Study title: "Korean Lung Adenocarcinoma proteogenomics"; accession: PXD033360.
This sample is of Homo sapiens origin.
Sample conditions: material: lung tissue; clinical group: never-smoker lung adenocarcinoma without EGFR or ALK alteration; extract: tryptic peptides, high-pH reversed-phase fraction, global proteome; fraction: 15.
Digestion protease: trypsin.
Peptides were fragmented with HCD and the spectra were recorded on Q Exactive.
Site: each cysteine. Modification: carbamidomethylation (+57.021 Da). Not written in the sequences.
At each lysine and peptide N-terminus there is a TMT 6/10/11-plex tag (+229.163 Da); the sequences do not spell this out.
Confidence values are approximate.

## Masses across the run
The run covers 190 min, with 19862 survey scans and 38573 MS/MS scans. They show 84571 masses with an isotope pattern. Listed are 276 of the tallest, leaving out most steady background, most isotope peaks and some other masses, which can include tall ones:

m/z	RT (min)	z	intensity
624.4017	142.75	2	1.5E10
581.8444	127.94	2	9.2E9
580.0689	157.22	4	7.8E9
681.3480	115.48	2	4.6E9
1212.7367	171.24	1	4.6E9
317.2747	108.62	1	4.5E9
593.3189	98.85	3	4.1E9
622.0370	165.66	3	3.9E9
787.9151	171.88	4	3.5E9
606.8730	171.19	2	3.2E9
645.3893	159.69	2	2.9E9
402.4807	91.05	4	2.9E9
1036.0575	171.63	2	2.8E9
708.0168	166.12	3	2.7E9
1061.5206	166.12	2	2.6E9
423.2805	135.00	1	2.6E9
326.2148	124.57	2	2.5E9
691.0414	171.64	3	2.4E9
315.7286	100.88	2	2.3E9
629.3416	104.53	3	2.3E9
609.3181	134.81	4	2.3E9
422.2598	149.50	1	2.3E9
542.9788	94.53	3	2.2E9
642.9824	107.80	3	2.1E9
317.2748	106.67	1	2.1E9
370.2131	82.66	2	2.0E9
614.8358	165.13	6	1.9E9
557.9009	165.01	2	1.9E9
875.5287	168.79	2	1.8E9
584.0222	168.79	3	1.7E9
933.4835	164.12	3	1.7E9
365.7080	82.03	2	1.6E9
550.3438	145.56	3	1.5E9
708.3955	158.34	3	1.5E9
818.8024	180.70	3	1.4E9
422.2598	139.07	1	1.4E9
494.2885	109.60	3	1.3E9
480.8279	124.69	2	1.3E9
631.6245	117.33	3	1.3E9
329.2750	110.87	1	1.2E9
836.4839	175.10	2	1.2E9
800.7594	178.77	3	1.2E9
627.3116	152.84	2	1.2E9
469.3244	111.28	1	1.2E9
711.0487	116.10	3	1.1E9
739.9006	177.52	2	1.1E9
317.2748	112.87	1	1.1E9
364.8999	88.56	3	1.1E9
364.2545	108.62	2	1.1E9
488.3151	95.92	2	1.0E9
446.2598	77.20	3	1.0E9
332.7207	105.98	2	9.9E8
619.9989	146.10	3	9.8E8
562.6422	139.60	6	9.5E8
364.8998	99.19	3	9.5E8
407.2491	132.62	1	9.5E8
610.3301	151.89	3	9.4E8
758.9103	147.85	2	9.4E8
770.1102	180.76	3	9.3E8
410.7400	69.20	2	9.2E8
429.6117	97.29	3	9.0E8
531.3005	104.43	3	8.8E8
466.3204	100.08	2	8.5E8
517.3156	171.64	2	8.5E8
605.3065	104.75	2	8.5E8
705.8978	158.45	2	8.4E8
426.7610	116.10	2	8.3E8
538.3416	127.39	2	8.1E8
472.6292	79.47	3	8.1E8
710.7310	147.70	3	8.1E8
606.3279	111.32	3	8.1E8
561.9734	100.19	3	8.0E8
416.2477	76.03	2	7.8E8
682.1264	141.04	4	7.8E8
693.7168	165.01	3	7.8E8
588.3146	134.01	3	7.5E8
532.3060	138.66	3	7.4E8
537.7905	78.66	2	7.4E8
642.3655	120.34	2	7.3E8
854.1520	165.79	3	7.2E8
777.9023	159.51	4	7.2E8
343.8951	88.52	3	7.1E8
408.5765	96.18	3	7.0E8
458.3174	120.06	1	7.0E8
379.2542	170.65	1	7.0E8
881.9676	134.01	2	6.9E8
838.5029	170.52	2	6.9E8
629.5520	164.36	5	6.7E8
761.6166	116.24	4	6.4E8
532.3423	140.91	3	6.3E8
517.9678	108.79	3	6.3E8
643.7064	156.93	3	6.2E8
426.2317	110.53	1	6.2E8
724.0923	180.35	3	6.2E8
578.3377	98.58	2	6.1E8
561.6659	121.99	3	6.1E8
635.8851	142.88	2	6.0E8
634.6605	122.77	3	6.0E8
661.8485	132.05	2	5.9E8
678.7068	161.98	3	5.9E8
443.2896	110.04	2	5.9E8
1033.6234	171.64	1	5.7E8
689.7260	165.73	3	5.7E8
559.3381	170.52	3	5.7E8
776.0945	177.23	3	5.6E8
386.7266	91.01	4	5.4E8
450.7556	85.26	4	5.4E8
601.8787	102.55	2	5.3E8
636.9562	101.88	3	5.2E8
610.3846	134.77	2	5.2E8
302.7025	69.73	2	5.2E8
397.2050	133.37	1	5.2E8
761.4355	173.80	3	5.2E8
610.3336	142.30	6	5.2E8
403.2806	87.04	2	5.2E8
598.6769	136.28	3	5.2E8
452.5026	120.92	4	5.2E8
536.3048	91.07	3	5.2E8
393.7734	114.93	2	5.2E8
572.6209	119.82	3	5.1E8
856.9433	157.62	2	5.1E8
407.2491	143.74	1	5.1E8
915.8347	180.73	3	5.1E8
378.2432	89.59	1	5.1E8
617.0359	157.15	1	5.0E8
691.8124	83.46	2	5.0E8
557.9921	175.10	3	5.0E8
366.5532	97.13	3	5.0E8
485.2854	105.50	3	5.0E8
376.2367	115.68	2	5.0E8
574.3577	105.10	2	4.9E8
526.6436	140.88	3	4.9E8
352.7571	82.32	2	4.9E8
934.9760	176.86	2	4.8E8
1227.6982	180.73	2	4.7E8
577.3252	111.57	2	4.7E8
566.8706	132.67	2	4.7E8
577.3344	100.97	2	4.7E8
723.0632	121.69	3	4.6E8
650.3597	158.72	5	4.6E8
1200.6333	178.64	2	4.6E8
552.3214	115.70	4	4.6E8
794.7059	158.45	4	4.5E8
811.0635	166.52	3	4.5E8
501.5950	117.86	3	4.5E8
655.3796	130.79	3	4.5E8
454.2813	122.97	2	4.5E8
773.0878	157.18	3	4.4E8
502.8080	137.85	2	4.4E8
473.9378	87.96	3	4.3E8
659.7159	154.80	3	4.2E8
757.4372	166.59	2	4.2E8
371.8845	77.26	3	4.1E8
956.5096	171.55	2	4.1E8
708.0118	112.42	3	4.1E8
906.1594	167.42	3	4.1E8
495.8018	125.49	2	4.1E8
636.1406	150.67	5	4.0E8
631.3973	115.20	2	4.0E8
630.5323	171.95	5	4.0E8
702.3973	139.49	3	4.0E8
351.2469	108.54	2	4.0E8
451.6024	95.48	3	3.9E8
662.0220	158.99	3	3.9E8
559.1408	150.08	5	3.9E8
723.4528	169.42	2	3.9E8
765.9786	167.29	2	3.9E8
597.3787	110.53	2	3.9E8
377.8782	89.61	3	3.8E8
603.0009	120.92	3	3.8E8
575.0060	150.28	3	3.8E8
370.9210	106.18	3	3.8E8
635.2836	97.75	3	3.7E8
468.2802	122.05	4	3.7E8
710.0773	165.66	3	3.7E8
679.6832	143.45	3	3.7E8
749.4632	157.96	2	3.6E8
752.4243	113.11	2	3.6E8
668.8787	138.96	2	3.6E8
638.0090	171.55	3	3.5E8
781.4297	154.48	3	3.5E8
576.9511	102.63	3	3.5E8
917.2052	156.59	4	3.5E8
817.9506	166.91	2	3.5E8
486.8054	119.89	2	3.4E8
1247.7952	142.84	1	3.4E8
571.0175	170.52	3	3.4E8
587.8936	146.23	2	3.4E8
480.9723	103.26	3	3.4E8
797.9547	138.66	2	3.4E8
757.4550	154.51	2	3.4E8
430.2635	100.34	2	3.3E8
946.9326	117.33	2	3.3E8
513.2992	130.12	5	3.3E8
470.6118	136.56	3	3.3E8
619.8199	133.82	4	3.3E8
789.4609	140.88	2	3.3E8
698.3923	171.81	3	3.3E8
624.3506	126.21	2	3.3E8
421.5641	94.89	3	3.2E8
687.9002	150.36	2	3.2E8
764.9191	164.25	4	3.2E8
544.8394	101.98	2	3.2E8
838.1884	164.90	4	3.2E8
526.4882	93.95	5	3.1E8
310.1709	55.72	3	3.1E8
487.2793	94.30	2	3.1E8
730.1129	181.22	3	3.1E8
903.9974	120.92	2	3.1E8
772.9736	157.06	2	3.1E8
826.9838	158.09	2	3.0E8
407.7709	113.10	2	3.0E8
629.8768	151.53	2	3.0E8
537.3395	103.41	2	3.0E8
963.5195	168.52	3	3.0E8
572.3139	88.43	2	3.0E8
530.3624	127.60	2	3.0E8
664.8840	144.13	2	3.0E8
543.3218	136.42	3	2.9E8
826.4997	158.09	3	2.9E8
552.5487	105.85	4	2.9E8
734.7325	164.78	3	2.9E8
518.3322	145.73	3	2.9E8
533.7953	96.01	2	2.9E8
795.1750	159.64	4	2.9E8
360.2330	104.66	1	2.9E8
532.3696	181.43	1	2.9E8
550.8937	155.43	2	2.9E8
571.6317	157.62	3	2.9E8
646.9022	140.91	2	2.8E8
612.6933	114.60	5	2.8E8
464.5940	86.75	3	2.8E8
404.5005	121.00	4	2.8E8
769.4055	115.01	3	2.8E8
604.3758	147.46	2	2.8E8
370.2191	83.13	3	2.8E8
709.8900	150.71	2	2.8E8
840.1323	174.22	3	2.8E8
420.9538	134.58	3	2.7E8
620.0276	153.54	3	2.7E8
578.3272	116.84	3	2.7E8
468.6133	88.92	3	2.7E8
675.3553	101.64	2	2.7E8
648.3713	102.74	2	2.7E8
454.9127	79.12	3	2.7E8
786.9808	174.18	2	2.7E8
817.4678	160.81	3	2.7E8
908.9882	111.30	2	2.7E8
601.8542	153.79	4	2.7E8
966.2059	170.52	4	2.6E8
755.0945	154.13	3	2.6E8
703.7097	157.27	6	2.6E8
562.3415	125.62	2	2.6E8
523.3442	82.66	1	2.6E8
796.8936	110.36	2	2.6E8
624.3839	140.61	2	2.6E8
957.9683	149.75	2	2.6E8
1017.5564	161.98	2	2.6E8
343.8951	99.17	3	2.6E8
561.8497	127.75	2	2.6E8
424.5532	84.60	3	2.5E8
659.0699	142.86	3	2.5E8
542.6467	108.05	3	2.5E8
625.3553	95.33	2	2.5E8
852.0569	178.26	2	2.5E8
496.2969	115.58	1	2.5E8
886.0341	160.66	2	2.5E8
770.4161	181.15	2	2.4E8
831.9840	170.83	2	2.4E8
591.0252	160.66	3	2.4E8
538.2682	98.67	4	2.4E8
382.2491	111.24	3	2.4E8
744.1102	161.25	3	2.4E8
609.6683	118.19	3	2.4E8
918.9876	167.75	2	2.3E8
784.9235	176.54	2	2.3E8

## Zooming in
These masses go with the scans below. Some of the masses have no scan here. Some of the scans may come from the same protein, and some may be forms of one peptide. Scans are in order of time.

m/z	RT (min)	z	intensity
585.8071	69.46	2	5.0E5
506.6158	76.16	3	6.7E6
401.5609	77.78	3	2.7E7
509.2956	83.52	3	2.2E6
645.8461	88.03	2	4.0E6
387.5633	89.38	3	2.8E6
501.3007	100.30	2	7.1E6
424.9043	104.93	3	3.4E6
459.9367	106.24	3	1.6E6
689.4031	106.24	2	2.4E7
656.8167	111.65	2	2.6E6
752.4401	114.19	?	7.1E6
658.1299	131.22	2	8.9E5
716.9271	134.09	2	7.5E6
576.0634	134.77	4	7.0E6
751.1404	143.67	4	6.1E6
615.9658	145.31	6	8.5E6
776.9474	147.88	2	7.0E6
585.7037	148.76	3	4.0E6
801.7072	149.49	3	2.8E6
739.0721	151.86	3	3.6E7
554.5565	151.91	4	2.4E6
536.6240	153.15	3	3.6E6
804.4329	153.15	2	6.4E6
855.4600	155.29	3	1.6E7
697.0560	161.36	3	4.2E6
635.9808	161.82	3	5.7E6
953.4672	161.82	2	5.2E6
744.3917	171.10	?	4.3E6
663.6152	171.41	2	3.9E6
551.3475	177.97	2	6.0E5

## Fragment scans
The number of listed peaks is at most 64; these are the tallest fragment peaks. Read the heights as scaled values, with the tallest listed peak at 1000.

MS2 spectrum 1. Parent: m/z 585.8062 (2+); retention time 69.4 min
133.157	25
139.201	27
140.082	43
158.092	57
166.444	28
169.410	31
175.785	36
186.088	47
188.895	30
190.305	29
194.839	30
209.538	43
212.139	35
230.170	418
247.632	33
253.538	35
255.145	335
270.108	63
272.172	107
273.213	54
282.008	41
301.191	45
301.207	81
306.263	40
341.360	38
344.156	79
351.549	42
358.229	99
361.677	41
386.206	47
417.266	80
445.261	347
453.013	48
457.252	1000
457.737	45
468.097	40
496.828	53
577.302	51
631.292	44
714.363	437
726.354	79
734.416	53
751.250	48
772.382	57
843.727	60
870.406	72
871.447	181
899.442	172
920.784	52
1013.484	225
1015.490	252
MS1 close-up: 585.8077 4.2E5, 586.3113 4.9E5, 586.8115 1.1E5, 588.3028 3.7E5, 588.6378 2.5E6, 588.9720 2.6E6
Marked peaks: y4+ (457.252); b6+ (714.363); tag ion (230.170); b3+ (445.261); y2-NH3+ (255.145); a8+ (871.447); b8+ (899.442); y2+ (272.172); b2+ (358.229); b1+ (301.207); a3+ (417.266); y7+ (726.354); y9+ (870.406); PGD internal (270.108); y1-NH3+ (158.092); a1+ (273.213); GQ internal (186.088)
Peptide matches: {"AGSPGDGQPR": "60%"}
From: Exocyst complex component 3-like protein 2 (EXOC3L2, Q2M3D2), if the peptide is right

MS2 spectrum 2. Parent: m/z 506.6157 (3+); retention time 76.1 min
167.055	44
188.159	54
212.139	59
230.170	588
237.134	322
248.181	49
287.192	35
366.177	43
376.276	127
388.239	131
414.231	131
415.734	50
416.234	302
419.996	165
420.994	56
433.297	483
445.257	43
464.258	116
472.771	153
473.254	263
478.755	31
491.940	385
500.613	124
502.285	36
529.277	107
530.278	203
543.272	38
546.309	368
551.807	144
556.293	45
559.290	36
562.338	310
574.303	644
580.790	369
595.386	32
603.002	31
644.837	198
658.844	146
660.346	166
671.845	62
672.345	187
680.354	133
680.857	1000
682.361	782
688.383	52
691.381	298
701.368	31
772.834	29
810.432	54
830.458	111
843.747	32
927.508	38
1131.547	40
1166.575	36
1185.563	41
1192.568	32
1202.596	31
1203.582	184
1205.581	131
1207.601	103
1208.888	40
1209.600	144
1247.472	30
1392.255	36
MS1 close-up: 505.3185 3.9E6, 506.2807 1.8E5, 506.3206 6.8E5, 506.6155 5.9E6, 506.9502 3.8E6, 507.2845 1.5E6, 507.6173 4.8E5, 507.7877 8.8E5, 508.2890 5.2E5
Marked peaks: b4+ (574.303); tag ion (230.170); y2+ (433.297); a4+ (546.309); y3+ (562.338); b2+ (416.234); y4+ (691.381); b3+ (473.254); y6++ (472.771); y8++ (551.807); b6++ (414.231); a2+ (388.239); y1+ (376.276); parent-H2O+++ (500.613); y6-NH3++ (464.258); y5-NH3+ (830.458); b6-NH3+ (810.432); y5-NH3++ (415.734); b4-H2O+ (556.293); a3+ (445.257); b8++ (543.272); y6-NH3+ (927.508); b1+ (287.192); b7++ (478.755)
Peptide matches: {"GEGTPREEGK": "99%"}
From: Zinc finger CCCH domain-containing protein 18 (ZC3H18, Q86VM9)

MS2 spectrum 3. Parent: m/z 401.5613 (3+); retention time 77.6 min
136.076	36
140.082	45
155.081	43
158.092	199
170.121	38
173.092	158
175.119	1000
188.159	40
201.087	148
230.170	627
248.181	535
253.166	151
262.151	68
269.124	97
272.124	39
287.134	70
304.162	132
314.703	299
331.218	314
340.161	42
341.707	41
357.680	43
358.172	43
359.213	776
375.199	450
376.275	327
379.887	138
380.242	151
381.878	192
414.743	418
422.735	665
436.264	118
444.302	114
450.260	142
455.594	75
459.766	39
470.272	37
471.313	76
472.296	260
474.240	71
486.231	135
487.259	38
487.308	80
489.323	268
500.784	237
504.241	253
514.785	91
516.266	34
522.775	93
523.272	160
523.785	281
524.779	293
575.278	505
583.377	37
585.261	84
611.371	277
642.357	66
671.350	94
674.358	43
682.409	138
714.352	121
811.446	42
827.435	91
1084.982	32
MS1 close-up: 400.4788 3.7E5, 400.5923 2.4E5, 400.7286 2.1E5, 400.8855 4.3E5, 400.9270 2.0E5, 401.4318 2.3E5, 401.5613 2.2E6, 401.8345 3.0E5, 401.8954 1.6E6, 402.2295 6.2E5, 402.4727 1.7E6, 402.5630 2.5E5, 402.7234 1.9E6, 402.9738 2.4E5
Marked peaks: y1+ (175.119); b1+ (359.213); y7++ (422.735); tag ion (230.170); y5+ (575.278); y3+ (375.199); b5++ (414.743); a1+ (331.218); b3++ (314.703); b3-NH3+ (611.371); b2+ (472.296); y4+ (504.241); y1-NH3+ (158.092); AE-CO internal (173.092); AE internal (201.087); b6++ (450.260); b4-NH3+ (682.409); y4-H2O+ (486.231); y2+ (304.162); y6-NH3+ (714.352); a2+ (444.302); b7++ (514.785); y7-NH3+ (827.435); y2-NH3+ (287.134); y6-NH3++ (357.680); y3-NH3+ (358.172); b5-NH3+ (811.446); b4-NH3++ (341.707); AEA internal (272.124); LRAE internal (470.272)
Peptide matches: {"ELRAEAER": "99%"}
From: Nuclear mitotic apparatus protein 1 (NUMA1, Q14980)

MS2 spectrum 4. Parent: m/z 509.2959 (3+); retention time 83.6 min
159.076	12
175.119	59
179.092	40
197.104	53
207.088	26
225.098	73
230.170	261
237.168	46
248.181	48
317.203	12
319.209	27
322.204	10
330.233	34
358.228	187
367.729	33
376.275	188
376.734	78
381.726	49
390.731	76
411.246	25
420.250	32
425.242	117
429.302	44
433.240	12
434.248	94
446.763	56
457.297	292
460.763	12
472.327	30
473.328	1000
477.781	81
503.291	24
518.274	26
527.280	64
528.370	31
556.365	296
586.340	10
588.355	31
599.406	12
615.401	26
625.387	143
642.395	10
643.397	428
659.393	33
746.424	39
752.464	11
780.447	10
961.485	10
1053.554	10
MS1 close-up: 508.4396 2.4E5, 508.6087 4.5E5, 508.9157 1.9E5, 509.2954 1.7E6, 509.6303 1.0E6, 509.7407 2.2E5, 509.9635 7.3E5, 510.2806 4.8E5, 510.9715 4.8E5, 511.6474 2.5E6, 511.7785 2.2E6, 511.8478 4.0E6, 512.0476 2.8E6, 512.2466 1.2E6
Marked peaks: y2+ (473.328); b4+ (643.397); b3+ (556.365); b2+ (457.297); tag ion (230.170); y1+ (376.275); b1+ (358.228); b4-H2O+ (625.387); b6-H2O++ (425.242); b6++ (434.248); b5++ (390.731); SH internal (225.098); b8++ (527.280); SH-CO internal (197.104); b5-H2O++ (381.726); y2++ (237.168); a2+ (429.302); y5+ (746.424); a1+ (330.233); y4+ (659.393); a3+ (528.370); y3+ (588.355); SH-H2O internal (207.088); a4+ (615.401); b8-H2O++ (518.274); parent-H2O+++ (503.291); b7-H2O++ (460.763); y6-H2O++ (433.240); SA internal (159.076); b8+ (1053.554)
Peptide matches: {"QVVSHSADPK": "99%"}
From: Sialoadhesin (SIGLEC1, Q9BZZ2)

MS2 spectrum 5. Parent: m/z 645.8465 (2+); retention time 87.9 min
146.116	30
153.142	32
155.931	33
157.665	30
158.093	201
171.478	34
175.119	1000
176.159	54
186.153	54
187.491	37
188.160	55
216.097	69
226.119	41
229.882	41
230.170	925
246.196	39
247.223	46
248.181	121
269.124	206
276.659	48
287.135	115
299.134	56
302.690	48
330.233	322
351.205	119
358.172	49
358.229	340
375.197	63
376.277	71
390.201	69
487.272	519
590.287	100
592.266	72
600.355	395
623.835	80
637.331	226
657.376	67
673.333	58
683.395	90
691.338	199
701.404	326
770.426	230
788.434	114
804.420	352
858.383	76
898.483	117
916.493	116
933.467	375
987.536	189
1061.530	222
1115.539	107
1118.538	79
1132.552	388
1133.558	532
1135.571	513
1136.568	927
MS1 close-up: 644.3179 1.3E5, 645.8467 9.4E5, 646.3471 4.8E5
Marked peaks: y1+ (175.119); tag ion (230.170); b2+ (487.272); b3+ (600.355); y8+ (933.467); y7+ (804.420); b1+ (358.229); b4+ (701.404); a1+ (330.233); b5-H2O+ (770.426); parent-NH3++ (637.331); y1-NH3+ (158.093); y6+ (691.338); b7+ (987.536); b6-H2O+ (898.483); b6+ (916.493); y2-NH3+ (287.135); b5+ (788.434); y5+ (590.287); b4-H2O+ (683.395); SQ internal (216.097); y3+ (375.197); y3-NH3+ (358.172)
Peptide matches: {"QELTSQAER": "99%"}
From: Nuclear mitotic apparatus protein 1 (NUMA1, Q14980)

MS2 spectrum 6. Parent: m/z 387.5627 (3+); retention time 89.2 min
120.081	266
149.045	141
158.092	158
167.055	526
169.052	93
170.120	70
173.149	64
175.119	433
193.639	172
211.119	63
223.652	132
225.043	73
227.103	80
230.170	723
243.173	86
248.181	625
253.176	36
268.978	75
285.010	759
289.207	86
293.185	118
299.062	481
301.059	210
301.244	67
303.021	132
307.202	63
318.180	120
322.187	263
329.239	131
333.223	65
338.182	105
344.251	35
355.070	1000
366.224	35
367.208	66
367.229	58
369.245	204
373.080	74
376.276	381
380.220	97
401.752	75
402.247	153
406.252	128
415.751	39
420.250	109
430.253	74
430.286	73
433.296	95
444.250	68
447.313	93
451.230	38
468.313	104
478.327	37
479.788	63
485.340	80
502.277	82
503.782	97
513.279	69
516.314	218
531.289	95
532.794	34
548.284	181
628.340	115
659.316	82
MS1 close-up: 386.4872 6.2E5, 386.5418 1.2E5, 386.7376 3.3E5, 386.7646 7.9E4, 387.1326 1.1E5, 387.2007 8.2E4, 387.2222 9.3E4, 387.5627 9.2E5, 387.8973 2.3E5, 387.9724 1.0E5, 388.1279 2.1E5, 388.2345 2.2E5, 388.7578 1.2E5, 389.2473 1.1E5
Marked peaks: tag ion (230.170); y1+ (175.119); Imm-F (120.081); b2-NH3+ (516.314); b1++ (193.639); y1-NH3+ (158.092); y3+ (402.247); y5+ (628.340); b4++ (380.220); y4+ (531.289); y4-H2O+ (513.279); b5++ (444.250)
Peptide matches: {"RFPEQVR": "99%"}
From: CDP-diacylglycerol--glycerol-3-phosphate 3-phosphatidyltransferase, mitochondrial (PGS1, Q32NB8)

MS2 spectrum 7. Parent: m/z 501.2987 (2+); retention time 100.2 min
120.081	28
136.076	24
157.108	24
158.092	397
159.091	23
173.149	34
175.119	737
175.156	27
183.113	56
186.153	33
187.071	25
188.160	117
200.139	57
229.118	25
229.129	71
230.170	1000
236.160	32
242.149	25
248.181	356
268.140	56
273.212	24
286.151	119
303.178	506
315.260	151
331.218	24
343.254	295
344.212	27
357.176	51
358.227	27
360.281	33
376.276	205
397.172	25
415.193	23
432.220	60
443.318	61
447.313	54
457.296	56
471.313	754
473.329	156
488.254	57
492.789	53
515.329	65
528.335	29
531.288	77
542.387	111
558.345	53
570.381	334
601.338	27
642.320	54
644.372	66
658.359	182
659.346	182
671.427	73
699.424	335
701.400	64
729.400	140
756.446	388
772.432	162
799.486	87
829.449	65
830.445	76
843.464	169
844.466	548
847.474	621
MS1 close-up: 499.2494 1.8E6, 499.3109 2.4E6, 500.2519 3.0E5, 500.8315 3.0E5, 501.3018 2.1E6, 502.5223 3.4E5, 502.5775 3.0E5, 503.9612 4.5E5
Marked peaks: tag ion (230.170); b2+ (471.313); y1+ (175.119); y3+ (303.178); y1-NH3+ (158.092); b5+ (756.446); b4+ (699.424); b3+ (570.381); b1+ (343.254); y6+ (659.346); a1+ (315.260); y3-NH3+ (286.151); a3+ (542.387); y5+ (531.288); a4+ (671.427); y2-NH3+ (229.129); a2+ (443.318); y4+ (432.220); y6-NH3+ (642.320); parent-NH3++ (492.789); QVE internal (357.176); VE internal (229.118); EG internal (187.071); y1-H2O+ (157.108); y4-NH3+ (415.193)
Peptide matches: {"LQVEGAR": "99%"}
From: Sialoadhesin (SIGLEC1, Q9BZZ2)
Likely co-fragmented peptide: EELGAVR/2 at m/z 501.79, with b2+ (488.254); y5+ (515.329); b3+ (601.338); y6+ (644.372); b4+ (658.359); b5+ (729.400)

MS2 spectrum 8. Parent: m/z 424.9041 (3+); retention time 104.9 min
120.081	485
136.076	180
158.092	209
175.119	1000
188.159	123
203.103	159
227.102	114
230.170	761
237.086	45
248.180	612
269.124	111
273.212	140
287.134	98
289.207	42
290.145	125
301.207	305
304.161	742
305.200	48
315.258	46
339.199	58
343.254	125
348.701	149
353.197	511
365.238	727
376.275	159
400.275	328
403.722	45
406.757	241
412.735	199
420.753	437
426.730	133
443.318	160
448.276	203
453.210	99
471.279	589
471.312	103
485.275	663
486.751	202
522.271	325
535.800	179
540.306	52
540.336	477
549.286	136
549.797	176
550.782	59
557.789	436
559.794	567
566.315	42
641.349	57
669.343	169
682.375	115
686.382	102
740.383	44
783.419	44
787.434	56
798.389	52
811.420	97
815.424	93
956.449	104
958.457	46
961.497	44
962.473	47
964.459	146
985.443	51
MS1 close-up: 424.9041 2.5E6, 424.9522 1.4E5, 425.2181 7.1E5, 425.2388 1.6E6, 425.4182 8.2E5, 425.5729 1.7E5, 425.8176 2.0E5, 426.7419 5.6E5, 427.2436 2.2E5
Marked peaks: -
Peptide matches: unidentified

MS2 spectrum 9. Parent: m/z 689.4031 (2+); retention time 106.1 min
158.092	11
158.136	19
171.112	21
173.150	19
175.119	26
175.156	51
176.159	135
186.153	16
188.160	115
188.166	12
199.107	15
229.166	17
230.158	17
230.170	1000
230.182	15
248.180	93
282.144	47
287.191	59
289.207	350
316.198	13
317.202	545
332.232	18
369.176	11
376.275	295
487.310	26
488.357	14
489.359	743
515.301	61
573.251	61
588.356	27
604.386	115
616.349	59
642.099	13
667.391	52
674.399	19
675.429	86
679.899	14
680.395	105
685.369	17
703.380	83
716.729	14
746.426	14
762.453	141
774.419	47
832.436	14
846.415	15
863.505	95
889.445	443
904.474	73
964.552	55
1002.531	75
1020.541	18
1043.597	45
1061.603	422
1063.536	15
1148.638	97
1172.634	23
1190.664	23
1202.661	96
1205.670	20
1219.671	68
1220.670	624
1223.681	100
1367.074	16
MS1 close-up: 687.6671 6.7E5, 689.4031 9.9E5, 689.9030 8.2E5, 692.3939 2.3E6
Marked peaks: tag ion (230.170); y2+ (489.359); b1+ (317.202); b7+ (889.445); y8+ (1061.603); a1+ (289.207); y1+ (376.275); y5+ (762.453); y3+ (604.386); parent-H2O++ (680.395); y6+ (863.505); y4+ (675.429); b5+ (703.380); b8+ (1002.531); PTTSAD internal (573.251); b3+ (515.301); b4+ (616.349); y7+ (964.552); b6+ (774.419); y8-H2O+ (1043.597); a4+ (588.356); a3+ (487.310); PT-CO internal (171.112); b5-H2O+ (685.369); PT internal (199.107); a6+ (746.426)
Peptide matches: {"SPTTSADLK": "99%"}
From: Breast carcinoma-amplified sequence 1 (BCAS1, O75363)

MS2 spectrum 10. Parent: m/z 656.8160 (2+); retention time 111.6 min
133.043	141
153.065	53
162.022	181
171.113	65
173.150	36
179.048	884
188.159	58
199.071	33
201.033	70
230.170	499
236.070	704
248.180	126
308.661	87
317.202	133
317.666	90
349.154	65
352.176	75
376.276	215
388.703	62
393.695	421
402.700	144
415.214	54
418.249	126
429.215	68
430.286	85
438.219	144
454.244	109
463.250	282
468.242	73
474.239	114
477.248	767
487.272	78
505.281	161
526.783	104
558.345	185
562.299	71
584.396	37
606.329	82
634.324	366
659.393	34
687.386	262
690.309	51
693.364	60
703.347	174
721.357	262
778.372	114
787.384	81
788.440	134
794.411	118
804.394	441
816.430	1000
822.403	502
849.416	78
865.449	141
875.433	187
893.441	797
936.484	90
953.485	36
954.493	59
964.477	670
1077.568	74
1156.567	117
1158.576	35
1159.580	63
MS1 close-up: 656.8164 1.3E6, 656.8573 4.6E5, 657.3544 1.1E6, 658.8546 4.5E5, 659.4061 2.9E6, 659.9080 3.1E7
Marked peaks: y1+ (179.048); b7+ (893.441); y2+ (236.070); b8+ (964.477); b6+ (822.403); tag ion (230.170); b6-H2O+ (804.394); b4+ (634.324); b5+ (721.357); b7-H2O+ (875.433); b5-H2O+ (703.347); b3+ (505.281); Imm-C(cam) (133.043); a7+ (865.449); b1+ (317.202); b2+ (418.249); a6+ (794.411); a8+ (936.484); a4+ (606.329); b3-H2O+ (487.272); b9+ (1077.568); y3+ (349.154); LG internal (171.113); a5+ (693.364)
Peptide matches: {"STSESTAALGC": "99%"}
From: Immunoglobulin heavy constant gamma 4 (IGHG4, P01861) (or a close relative)

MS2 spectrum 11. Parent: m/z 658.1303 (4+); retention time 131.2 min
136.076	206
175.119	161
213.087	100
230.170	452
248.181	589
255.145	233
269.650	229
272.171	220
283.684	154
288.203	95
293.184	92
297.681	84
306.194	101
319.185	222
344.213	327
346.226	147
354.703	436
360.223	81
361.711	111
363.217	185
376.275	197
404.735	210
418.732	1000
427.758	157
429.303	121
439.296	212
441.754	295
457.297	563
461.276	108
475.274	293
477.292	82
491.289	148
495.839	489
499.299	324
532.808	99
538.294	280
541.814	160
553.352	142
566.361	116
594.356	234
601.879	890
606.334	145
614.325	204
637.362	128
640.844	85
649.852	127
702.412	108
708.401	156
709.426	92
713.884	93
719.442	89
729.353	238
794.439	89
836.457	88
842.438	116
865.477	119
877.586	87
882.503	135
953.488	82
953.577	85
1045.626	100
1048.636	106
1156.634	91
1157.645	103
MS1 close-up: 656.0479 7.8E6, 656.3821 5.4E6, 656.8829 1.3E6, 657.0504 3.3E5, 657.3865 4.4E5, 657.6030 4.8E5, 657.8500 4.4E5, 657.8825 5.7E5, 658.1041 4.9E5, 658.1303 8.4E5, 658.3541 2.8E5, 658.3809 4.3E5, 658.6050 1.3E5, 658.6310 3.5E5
Marked peaks: y7++ (601.879); y5++ (495.839); tag ion (230.170); b5++ (441.754); y4++ (439.296); Imm-Y (136.076); y1+ (376.275); b7++ (541.814); b6++ (491.289); b8++ (606.334); y6++ (553.352); b5+ (882.503); y13+++ (637.362); b9++ (649.852); b5-NH3+ (865.477); b4-NH3+ (702.412); b7-H2O++ (532.808); b10++ (713.884); y9++ (709.426); b4+ (719.442); y4+ (877.586); b9-H2O++ (640.844); b4++ (360.223)
Peptide matches: {"RFSVYVTESQPDLSGKK with an M+1 precursor": "99%"}
From: Translation initiation factor eIF2B subunit alpha (EIF2B1, Q14232)

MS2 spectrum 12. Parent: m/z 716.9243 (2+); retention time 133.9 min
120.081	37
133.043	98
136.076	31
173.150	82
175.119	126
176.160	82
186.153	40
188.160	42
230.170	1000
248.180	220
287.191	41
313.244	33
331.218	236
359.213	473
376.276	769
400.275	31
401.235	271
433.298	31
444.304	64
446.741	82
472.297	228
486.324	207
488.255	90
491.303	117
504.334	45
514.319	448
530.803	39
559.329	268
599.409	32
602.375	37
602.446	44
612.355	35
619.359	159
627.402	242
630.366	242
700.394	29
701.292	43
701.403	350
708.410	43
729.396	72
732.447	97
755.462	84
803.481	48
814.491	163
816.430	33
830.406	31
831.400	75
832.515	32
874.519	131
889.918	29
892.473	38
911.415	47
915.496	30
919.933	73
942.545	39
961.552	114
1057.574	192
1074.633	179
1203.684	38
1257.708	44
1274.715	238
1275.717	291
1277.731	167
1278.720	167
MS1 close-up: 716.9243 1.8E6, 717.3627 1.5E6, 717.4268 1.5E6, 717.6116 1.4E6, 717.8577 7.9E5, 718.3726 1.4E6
Marked peaks: tag ion (230.170); y1+ (376.276); b1+ (359.213); b5+ (701.403); b3+ (559.329); b4+ (630.366); a1+ (331.218); b2+ (472.297); b8+ (1057.574); y8+ (1074.633); b6+ (814.491); y3+ (619.359); y6+ (874.519); y2+ (491.303); y7+ (961.552); y4+ (732.447); a2+ (444.304); y5+ (803.481); parent-NH3++ (708.410); b7+ (942.545); a4+ (602.375); b4-H2O+ (612.355)
Peptide matches: {"ELSAALQDK": "99%"}
From: Nuclear mitotic apparatus protein 1 (NUMA1, Q14980)

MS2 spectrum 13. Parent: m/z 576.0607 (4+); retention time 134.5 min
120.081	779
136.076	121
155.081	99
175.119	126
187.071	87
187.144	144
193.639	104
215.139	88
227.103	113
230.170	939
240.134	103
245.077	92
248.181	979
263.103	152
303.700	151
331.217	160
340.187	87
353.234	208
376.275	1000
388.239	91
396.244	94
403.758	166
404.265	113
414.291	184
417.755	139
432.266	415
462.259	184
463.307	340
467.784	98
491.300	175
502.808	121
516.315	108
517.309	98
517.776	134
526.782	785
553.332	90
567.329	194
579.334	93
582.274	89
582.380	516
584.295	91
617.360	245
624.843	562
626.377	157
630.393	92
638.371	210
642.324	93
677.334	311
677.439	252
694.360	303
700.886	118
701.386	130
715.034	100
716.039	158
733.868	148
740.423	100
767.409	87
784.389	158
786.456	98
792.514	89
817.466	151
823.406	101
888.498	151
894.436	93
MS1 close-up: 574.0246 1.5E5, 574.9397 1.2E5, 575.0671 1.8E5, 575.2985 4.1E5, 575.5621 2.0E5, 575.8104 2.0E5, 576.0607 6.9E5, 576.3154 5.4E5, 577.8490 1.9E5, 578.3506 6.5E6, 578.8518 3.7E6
Marked peaks: y1+ (376.275); tag ion (230.170); y6++ (526.782); Imm-F (120.081); b9++ (624.843); b3-NH3+ (617.360); y3+ (638.371); b8++ (567.329); y5++ (462.259); y2+ (491.300); y11++ (784.389); FD internal (263.103); y10++ (733.868); TI-CO internal (187.144); b5++ (417.755); y6-H2O++ (517.776); b7++ (502.808); b2-NH3+ (516.315); b1++ (193.639); b14+++ (642.324); ED internal (245.077); y7++ (584.295); TI internal (215.139); GE internal (187.071); y4+ (767.409)
Peptide matches: {"RFTVTIGEDEREFDK with an M+1 precursor": "99%"}
From: Zinc finger CCCH domain-containing protein 18 (ZC3H18, Q86VM9)

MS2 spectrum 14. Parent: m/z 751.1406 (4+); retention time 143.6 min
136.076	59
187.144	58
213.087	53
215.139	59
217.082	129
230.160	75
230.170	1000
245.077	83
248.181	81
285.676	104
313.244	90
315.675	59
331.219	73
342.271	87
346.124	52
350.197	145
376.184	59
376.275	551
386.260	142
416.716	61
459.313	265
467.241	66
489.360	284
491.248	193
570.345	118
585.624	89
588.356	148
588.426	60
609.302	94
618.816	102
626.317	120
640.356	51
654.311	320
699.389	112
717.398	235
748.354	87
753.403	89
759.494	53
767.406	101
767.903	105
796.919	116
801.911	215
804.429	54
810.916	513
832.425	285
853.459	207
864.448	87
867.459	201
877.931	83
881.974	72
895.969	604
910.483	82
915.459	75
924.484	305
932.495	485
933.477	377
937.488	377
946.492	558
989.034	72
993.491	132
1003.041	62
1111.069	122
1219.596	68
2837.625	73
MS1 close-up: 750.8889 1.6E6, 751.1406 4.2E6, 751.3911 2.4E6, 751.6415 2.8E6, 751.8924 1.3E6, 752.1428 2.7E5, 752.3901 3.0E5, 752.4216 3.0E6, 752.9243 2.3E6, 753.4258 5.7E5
Marked peaks: tag ion (230.170); b14++ (895.969); b15++ (946.492); y1+ (376.275); b12++ (810.916); y6-CH4SO+ (933.477); b15-H2O++ (937.488); b3+ (654.311); y5-CH4SO+ (832.425); y2-CH4SO+ (459.313); y4-CH4SO+ (717.398); b12-H2O++ (801.911); b13++ (867.459); b2+ (491.248); y3-CH4SO+ (588.356); b6+ (993.491); ES internal (217.082); b18++ (1111.069); a3+ (626.317); b11++ M+1 (767.903); b8++ (618.816); b11++ (767.406); b5+ (864.448); DE internal (245.077); b1+ (331.219); b8-NH3+ (1219.596); b16++ (1003.041); Imm-Y (136.076); TI internal (215.139); TI-CO internal (187.144); TDE internal (346.124)
Peptide matches: {"TCYPLESRPSLSLGTITDEEM(ox)K": "99%"}
From: Nuclear mitotic apparatus protein 1 (NUMA1, Q14980)

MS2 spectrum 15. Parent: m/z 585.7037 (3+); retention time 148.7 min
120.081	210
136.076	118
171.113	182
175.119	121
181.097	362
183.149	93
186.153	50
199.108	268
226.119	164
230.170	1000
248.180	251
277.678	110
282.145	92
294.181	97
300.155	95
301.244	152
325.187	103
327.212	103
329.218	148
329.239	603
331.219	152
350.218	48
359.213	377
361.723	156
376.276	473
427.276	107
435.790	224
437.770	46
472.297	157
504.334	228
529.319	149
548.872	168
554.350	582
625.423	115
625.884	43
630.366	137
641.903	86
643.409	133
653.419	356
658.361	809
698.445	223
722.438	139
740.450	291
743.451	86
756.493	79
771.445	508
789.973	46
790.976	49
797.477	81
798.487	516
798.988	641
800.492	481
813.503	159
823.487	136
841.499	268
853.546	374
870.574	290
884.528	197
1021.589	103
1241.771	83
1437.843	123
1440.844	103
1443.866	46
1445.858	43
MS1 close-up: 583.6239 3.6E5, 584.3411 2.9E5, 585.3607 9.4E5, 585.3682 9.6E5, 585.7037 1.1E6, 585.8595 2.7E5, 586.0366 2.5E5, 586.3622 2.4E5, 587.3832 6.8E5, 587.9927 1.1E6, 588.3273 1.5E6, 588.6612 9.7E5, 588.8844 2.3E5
Marked peaks: tag ion (230.170); b4+ (658.361); b5+ (771.445); y1+ (376.276); b1+ (359.213); y5-NH3+ (853.546); y5+ (870.574); y2+ (504.334); y5++ (435.790); y10++ (698.445); b6+ (884.528); y7++ (548.872); b2+ (472.297); a1+ (331.219); b3+ (529.319); a4+ (630.366); y3-NH3+ (643.409); y5-NH3++ (427.276); LGE internal (300.155); LGE-H2O internal (282.145); a5+ (743.451); y9++ (641.903); y4-NH3+ (756.493); b9++ (625.884)
Peptide matches: {"ELGELIPLRQK with an M+1 precursor": "99%"}
From: Nuclear mitotic apparatus protein 1 (NUMA1, Q14980)

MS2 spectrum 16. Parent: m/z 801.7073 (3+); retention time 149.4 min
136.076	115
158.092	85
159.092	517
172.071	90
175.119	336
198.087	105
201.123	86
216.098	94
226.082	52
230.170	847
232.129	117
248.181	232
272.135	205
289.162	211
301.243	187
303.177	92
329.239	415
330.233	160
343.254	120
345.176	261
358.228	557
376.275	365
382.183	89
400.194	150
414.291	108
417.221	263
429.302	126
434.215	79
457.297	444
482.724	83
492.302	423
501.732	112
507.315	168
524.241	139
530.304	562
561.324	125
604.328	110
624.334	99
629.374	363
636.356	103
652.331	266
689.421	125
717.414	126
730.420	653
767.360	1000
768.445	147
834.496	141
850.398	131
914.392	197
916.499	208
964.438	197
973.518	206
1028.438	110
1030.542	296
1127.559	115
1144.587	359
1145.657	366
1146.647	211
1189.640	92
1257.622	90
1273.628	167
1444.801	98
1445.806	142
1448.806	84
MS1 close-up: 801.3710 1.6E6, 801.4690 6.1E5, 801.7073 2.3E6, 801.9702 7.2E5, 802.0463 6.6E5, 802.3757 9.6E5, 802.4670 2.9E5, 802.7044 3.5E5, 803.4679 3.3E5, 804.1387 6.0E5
Marked peaks: -
Peptide matches: unknown

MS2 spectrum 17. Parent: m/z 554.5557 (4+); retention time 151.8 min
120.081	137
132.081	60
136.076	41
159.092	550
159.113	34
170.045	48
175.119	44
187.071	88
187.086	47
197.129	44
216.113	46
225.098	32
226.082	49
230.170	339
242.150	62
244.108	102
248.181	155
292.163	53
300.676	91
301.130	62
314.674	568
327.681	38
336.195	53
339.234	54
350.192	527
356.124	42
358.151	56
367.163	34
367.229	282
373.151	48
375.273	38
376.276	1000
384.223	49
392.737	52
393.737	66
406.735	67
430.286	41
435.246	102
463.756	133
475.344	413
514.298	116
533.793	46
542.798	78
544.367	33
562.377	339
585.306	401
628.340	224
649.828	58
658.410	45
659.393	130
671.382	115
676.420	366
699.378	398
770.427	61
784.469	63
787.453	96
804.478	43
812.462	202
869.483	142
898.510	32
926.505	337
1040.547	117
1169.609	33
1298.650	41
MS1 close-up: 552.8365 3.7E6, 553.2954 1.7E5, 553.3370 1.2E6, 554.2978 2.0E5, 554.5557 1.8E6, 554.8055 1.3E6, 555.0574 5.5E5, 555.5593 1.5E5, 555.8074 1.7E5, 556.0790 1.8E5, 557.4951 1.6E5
Marked peaks: y1+ (376.276); b3++ (314.674); Imm-W (159.092); b4++ (350.192); y2+ (475.344); b9++ (585.306); b4+ (699.378); y4+ (676.420); tag ion (230.170); y3+ (562.377); b7+ (926.505); b1+ (367.229); b3+ (628.340); b5+ (812.462); b6+ (869.483); Imm-F (120.081); b7++ (463.756); y4-NH3+ (659.393); b2+ (514.298); a4+ (671.382); b6++ (435.246); GW internal (244.108); y5-NH3+ (787.453); GE internal (187.071); b5++ (406.735); y5-H2O++ (393.737); a5+ (784.469); GGW internal (301.130); LQ internal (242.150); b10++ (649.828); GGWG internal (358.151); a1+ (339.234); WGE internal (373.151); GW-CO internal (216.113); y4-H2O+ (658.410); y5+ (804.478); b10+ (1298.650); y3-H2O+ (544.367); b9+ (1169.609); a7+ (898.510)
Peptide matches: {"HFNALGGWGELQNSVK": "99%"}
From: Leukotriene A-4 hydrolase (LTA4H, P09960)

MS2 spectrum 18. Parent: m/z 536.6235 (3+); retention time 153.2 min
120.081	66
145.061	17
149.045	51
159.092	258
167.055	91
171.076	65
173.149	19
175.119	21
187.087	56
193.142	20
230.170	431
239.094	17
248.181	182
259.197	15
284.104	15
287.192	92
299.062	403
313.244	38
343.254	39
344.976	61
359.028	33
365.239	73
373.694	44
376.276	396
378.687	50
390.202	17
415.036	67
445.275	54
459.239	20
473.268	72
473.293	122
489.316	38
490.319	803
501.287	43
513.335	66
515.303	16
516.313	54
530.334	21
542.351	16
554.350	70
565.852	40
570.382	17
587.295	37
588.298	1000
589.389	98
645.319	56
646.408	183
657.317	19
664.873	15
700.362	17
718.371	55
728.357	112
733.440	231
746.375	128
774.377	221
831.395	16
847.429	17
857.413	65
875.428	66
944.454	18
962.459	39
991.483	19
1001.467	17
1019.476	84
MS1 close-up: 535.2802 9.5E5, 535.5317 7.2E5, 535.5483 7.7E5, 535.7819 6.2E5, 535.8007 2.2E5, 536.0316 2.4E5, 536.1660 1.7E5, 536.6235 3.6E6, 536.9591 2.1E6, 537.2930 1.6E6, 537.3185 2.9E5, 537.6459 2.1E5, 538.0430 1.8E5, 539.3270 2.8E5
Marked peaks: b3+ (588.298); y2+ (490.319); tag ion (230.170); y1+ (376.276); Imm-W (159.092); y5+ (733.440); b4+ (774.377); y4+ (646.408); y2-NH3+ (473.293); y3+ (589.389); b1+ (287.192); b7+ (1019.476); b2+ (473.268); b5+ (875.428); b5-H2O+ (857.413); a2+ (445.275); b6+ (962.459); a7+ (991.483); b6-H2O+ (944.454); a5+ (847.429); b7-H2O+ (1001.467); SG internal (145.061); a1+ (259.197)
Peptide matches: {"GWDWTSGVNK": "99%"}
From: Folate receptor beta (FOLR2, P14207)

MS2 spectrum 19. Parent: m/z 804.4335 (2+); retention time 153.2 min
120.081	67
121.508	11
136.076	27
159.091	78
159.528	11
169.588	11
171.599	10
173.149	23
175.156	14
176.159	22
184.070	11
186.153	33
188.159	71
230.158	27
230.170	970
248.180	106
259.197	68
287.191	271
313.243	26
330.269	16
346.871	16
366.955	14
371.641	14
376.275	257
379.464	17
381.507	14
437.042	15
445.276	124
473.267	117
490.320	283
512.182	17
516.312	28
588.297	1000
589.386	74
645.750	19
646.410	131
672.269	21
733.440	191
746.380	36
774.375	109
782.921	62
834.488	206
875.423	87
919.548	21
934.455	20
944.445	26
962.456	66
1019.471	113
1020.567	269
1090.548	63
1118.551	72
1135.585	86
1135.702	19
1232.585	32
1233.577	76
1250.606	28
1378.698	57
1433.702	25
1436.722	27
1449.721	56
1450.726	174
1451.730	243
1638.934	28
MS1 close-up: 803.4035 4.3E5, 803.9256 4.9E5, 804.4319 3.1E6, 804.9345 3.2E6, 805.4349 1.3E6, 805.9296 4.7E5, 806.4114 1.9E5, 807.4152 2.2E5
The same neutral mass as scan 18, at another charge and at about the same time. The peaks in common include scan 18's b5+, b6+, b7+, y1+, y2+, y3+, y4+ and y5+.
Marked peaks: b3+ (588.297); tag ion (230.170); y2+ (490.320); b1+ (287.191); y7+ (1020.567); y1+ (376.275); y6+ (834.488); y5+ (733.440); y4+ (646.410); a2+ (445.276); b2+ (473.267); b7+ (1019.471); b4+ (774.375); b5+ (875.423); y8+ (1135.585); Imm-W (159.091); y3+ (589.386); b8+ (1118.551); a1+ (259.197); b6+ (962.456); a8+ (1090.548); a4+ (746.380); b9+ (1232.585); b6-H2O+ (944.445); a6+ (934.455)
Peptide matches: {"GWDWTSGVNK": "99%"}
From: Folate receptor beta (FOLR2, P14207)

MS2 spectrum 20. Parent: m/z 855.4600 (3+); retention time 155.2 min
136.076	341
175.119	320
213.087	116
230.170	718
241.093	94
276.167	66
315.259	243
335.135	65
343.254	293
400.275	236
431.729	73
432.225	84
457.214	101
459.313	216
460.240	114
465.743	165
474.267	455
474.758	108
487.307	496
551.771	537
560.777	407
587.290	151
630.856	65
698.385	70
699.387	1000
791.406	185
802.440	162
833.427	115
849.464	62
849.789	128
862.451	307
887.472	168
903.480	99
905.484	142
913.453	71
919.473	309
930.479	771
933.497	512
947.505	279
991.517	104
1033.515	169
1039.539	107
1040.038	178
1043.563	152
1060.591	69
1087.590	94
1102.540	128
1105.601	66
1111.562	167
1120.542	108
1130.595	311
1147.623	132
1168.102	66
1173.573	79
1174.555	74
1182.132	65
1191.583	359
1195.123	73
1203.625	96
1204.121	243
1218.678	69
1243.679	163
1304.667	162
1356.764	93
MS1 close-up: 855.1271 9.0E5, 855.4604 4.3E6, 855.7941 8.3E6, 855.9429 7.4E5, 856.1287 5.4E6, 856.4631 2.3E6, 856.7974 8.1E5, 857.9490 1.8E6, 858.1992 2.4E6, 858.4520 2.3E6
Marked peaks: b5+ (699.387); y8-NH3+ (930.479); tag ion (230.170); y17++ (933.497); b3+ (487.307); y4+ (474.267); b10+ (1191.583); Imm-Y (136.076); y1+ (175.119); y10-NH3+ (1130.595); b7+ (919.473); b6+ (862.451); b1+ (343.254); y8+ (947.505); a1+ (315.259); b2+ (400.275); a3+ (459.313); y19++ M+1 (1040.038); b8+ (1033.515); y21++ (1111.562); y8-NH3++ (465.743); y11-NH3+ (1243.679); b11+ (1304.667); y9-NH3+ (1043.563); y10+ (1147.623); b9-H2O+ (1102.540); parent-NH3+++ (849.789); PD internal (213.087); y7-NH3+ (833.427); b9+ (1120.542); y19++ (1039.539); y12-NH3+ (1356.764); b10-H2O+ (1173.573); b10-NH3+ (1174.555); y9+ (1060.591); y2+ (276.167); y11++ (630.856); YGN internal (335.135); parent-H2O+++ (849.464)
Peptide matches: {"LGSPDYGNSALLSLPGYRPTTR": "99%"}
From: Nuclear mitotic apparatus protein 1 (NUMA1, Q14980)

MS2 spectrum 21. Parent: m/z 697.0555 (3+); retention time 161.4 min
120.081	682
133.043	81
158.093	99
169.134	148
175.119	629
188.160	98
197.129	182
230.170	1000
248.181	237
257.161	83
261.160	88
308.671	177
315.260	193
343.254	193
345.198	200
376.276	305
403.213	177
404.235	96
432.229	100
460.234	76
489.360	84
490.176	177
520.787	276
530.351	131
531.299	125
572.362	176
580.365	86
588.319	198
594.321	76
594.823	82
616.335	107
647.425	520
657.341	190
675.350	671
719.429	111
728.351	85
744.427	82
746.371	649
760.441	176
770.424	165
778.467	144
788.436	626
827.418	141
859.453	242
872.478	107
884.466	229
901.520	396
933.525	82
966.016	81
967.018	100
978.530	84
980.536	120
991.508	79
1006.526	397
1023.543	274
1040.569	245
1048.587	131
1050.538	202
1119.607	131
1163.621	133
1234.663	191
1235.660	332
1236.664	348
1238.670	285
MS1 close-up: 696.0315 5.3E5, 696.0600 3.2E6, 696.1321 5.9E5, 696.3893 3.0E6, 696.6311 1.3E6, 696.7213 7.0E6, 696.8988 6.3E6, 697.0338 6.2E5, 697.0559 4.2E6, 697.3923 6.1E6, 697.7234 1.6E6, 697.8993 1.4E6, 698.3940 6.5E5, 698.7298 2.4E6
Marked peaks: tag ion (230.170); Imm-F (120.081); b5+ (675.350); y1+ (175.119); b6+ (788.436); b7+ (901.520); y9++ (520.787); y9-NH3+ (1023.543); y9+ (1040.569); b1+ (345.198); b4+ (588.319); b5-H2O+ (657.341); PV internal (197.129); y3+ (403.213); y5++ (308.671); a6+ (760.441); b6-H2O+ (770.424); PV-CO internal (169.134); y7-NH3+ (827.418); b8+ (1048.587); b3+ (531.299); y16++ (872.478); y5+ (616.335); b2+ (432.229); y1-NH3+ (158.093); a2+ (404.235); LF internal (261.160); y6-NH3+ (728.351); y10++ M+1 (594.823); y10++ (594.321)
Peptide matches: {"DSVGSLLFPVVEGRPMR with an M+1 precursor": "99%"}
From: GPI ethanolamine phosphate transferase 2, catalytic subunit (PIGG, Q5H8A4)

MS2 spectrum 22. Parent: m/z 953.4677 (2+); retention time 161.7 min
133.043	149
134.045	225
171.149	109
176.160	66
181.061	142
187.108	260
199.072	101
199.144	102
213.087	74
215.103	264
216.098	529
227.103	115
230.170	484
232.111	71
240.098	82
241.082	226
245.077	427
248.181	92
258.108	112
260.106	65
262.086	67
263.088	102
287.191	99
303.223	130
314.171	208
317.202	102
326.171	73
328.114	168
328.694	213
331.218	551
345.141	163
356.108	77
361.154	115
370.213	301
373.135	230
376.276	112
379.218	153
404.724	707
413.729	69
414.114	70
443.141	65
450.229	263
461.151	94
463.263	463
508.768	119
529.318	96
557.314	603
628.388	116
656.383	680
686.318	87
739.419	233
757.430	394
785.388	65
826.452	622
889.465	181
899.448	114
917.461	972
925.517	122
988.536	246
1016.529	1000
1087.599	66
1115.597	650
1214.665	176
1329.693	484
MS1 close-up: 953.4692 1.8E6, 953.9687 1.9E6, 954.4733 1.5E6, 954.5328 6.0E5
Marked peaks: b7+ (1016.529); b6+ (917.461); b4+ (656.383); b8+ (1115.597); b3+ (557.314); b1+ (331.218); SQ internal (216.098); tag ion (230.170); b10+ (1329.693); y2-H2O+ (245.077); b5+ (757.430); VD internal (215.103); VS internal (187.108); a7+ (988.536); b5-H2O+ (739.419); y3-H2O+ (373.135); y1+ (134.045); VVD internal (314.171); a6+ (889.465); b9+ (1214.665); SQE internal (345.141); Imm-C(cam) (133.043); a1+ (303.223); a4+ (628.388); VTC internal (361.154); PE internal (227.103); b6-H2O+ (899.448); QE internal (258.108); VV-CO internal (171.149); y2+ (263.088); VV internal (199.144); a3+ (529.318); y4-NH3+ (461.151); PEVTCV internal (686.318); QE-H2O internal (240.098); PEV internal (326.171); CV-CO internal (232.111); TC internal (262.086); a8+ (1087.599); CV internal (260.106)
Peptide matches: {"TPEVTCVVVDVSQED": "99%"}
From: Immunoglobulin heavy constant gamma 4 (IGHG4, P01861)

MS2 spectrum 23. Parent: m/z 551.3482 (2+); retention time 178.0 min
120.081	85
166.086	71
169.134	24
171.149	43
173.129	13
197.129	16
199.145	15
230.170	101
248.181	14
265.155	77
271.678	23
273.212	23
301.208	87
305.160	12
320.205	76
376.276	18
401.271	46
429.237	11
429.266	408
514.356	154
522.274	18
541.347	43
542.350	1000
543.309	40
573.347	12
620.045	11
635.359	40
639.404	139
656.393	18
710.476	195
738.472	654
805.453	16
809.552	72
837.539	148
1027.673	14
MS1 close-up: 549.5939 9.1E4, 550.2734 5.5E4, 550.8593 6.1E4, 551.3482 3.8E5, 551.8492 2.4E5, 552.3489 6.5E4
Marked peaks: b3+ (542.350); b5+ (738.472); b2+ (429.266); a5+ (710.476); a3+ (514.356); b6+ (837.539); b4+ (639.404); tag ion (230.170); b1+ (301.208); Imm-F (120.081); y2+ (265.155); y1+ (166.086); a2+ (401.271); VV-CO internal (171.149); PV-CO internal (169.134); a1+ (273.212); PV internal (197.129); VV internal (199.145)
Peptide matches: {"AQLPVVVF": "99%"}
From: Superkiller complex protein 2 (SKIC2, Q15477)

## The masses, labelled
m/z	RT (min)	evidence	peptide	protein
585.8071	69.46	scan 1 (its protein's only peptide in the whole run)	AGSPGDGQPR (uncertain)	EXOC3L2, if the peptide is right (rests on one peptide)
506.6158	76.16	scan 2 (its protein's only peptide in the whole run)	GEGTPREEGK	ZC3H18 (rests on one peptide)
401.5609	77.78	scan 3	ELRAEAER	NUMA1
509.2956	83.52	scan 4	QVVSHSADPK	SIGLEC1
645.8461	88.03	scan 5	QELTSQAER	NUMA1
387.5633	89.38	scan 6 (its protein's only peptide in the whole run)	RFPEQVR	PGS1 (rests on one peptide)
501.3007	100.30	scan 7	LQVEGAR	SIGLEC1
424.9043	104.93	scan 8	unlabelled	-
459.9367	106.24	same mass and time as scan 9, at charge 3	SPTTSADLK	BCAS1
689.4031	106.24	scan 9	SPTTSADLK	BCAS1
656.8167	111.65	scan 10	STSESTAALGC	IGHG4 (or a close relative)
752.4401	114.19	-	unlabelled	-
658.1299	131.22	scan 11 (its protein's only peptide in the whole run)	RFSVYVTESQPDLSGKK with an M+1 precursor	EIF2B1 (rests on one peptide)
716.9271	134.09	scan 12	ELSAALQDK	NUMA1
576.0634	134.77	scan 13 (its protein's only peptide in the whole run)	RFTVTIGEDEREFDK with an M+1 precursor	ZC3H18 (rests on one peptide)
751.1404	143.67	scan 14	TCYPLESRPSLSLGTITDEEM(ox)K	NUMA1
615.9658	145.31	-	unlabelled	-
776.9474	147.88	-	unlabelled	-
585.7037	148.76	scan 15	ELGELIPLRQK with an M+1 precursor	NUMA1
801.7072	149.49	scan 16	unlabelled	-
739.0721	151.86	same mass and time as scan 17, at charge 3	HFNALGGWGELQNSVK	LTA4H
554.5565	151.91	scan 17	HFNALGGWGELQNSVK	LTA4H
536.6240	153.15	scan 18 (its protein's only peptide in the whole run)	GWDWTSGVNK	FOLR2 (rests on one peptide)
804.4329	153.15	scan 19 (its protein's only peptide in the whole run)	GWDWTSGVNK	FOLR2 (rests on one peptide)
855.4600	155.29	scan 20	LGSPDYGNSALLSLPGYRPTTR	NUMA1
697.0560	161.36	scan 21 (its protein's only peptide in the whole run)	DSVGSLLFPVVEGRPMR with an M+1 precursor	PIGG (rests on one peptide)
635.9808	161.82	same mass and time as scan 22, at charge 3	TPEVTCVVVDVSQED	IGHG4
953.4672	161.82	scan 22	TPEVTCVVVDVSQED	IGHG4
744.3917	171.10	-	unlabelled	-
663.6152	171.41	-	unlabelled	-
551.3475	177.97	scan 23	AQLPVVVF	SKIC2

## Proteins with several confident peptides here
- Scans 2 and 13: 2 peptides of Zinc finger CCCH domain-containing protein 18 (ZC3H18, Q86VM9). These scans cover residues 159-168 and 329-343 of its 953 residues.
- Scans 3, 5, 12, 14, 15 and 20: 6 peptides of Nuclear mitotic apparatus protein 1 (NUMA1, Q14980). These scans cover residues 365-373, 1313-1321, 1405-1415, 1647-1654, 1860-1881 and 1936-1957 of its 2115 residues.
- Scans 4 and 7: 2 peptides of Sialoadhesin (SIGLEC1, Q9BZZ2). These scans cover residues 68-77 and 1440-1446 of its 1709 residues.
- Scans 10 and 22: 2 peptides of Immunoglobulin heavy constant gamma 4 (IGHG4, P01861). These scans cover residues 17-27 and 136-150 of its 396 residues. 1 of the peptides could also come from a close relative.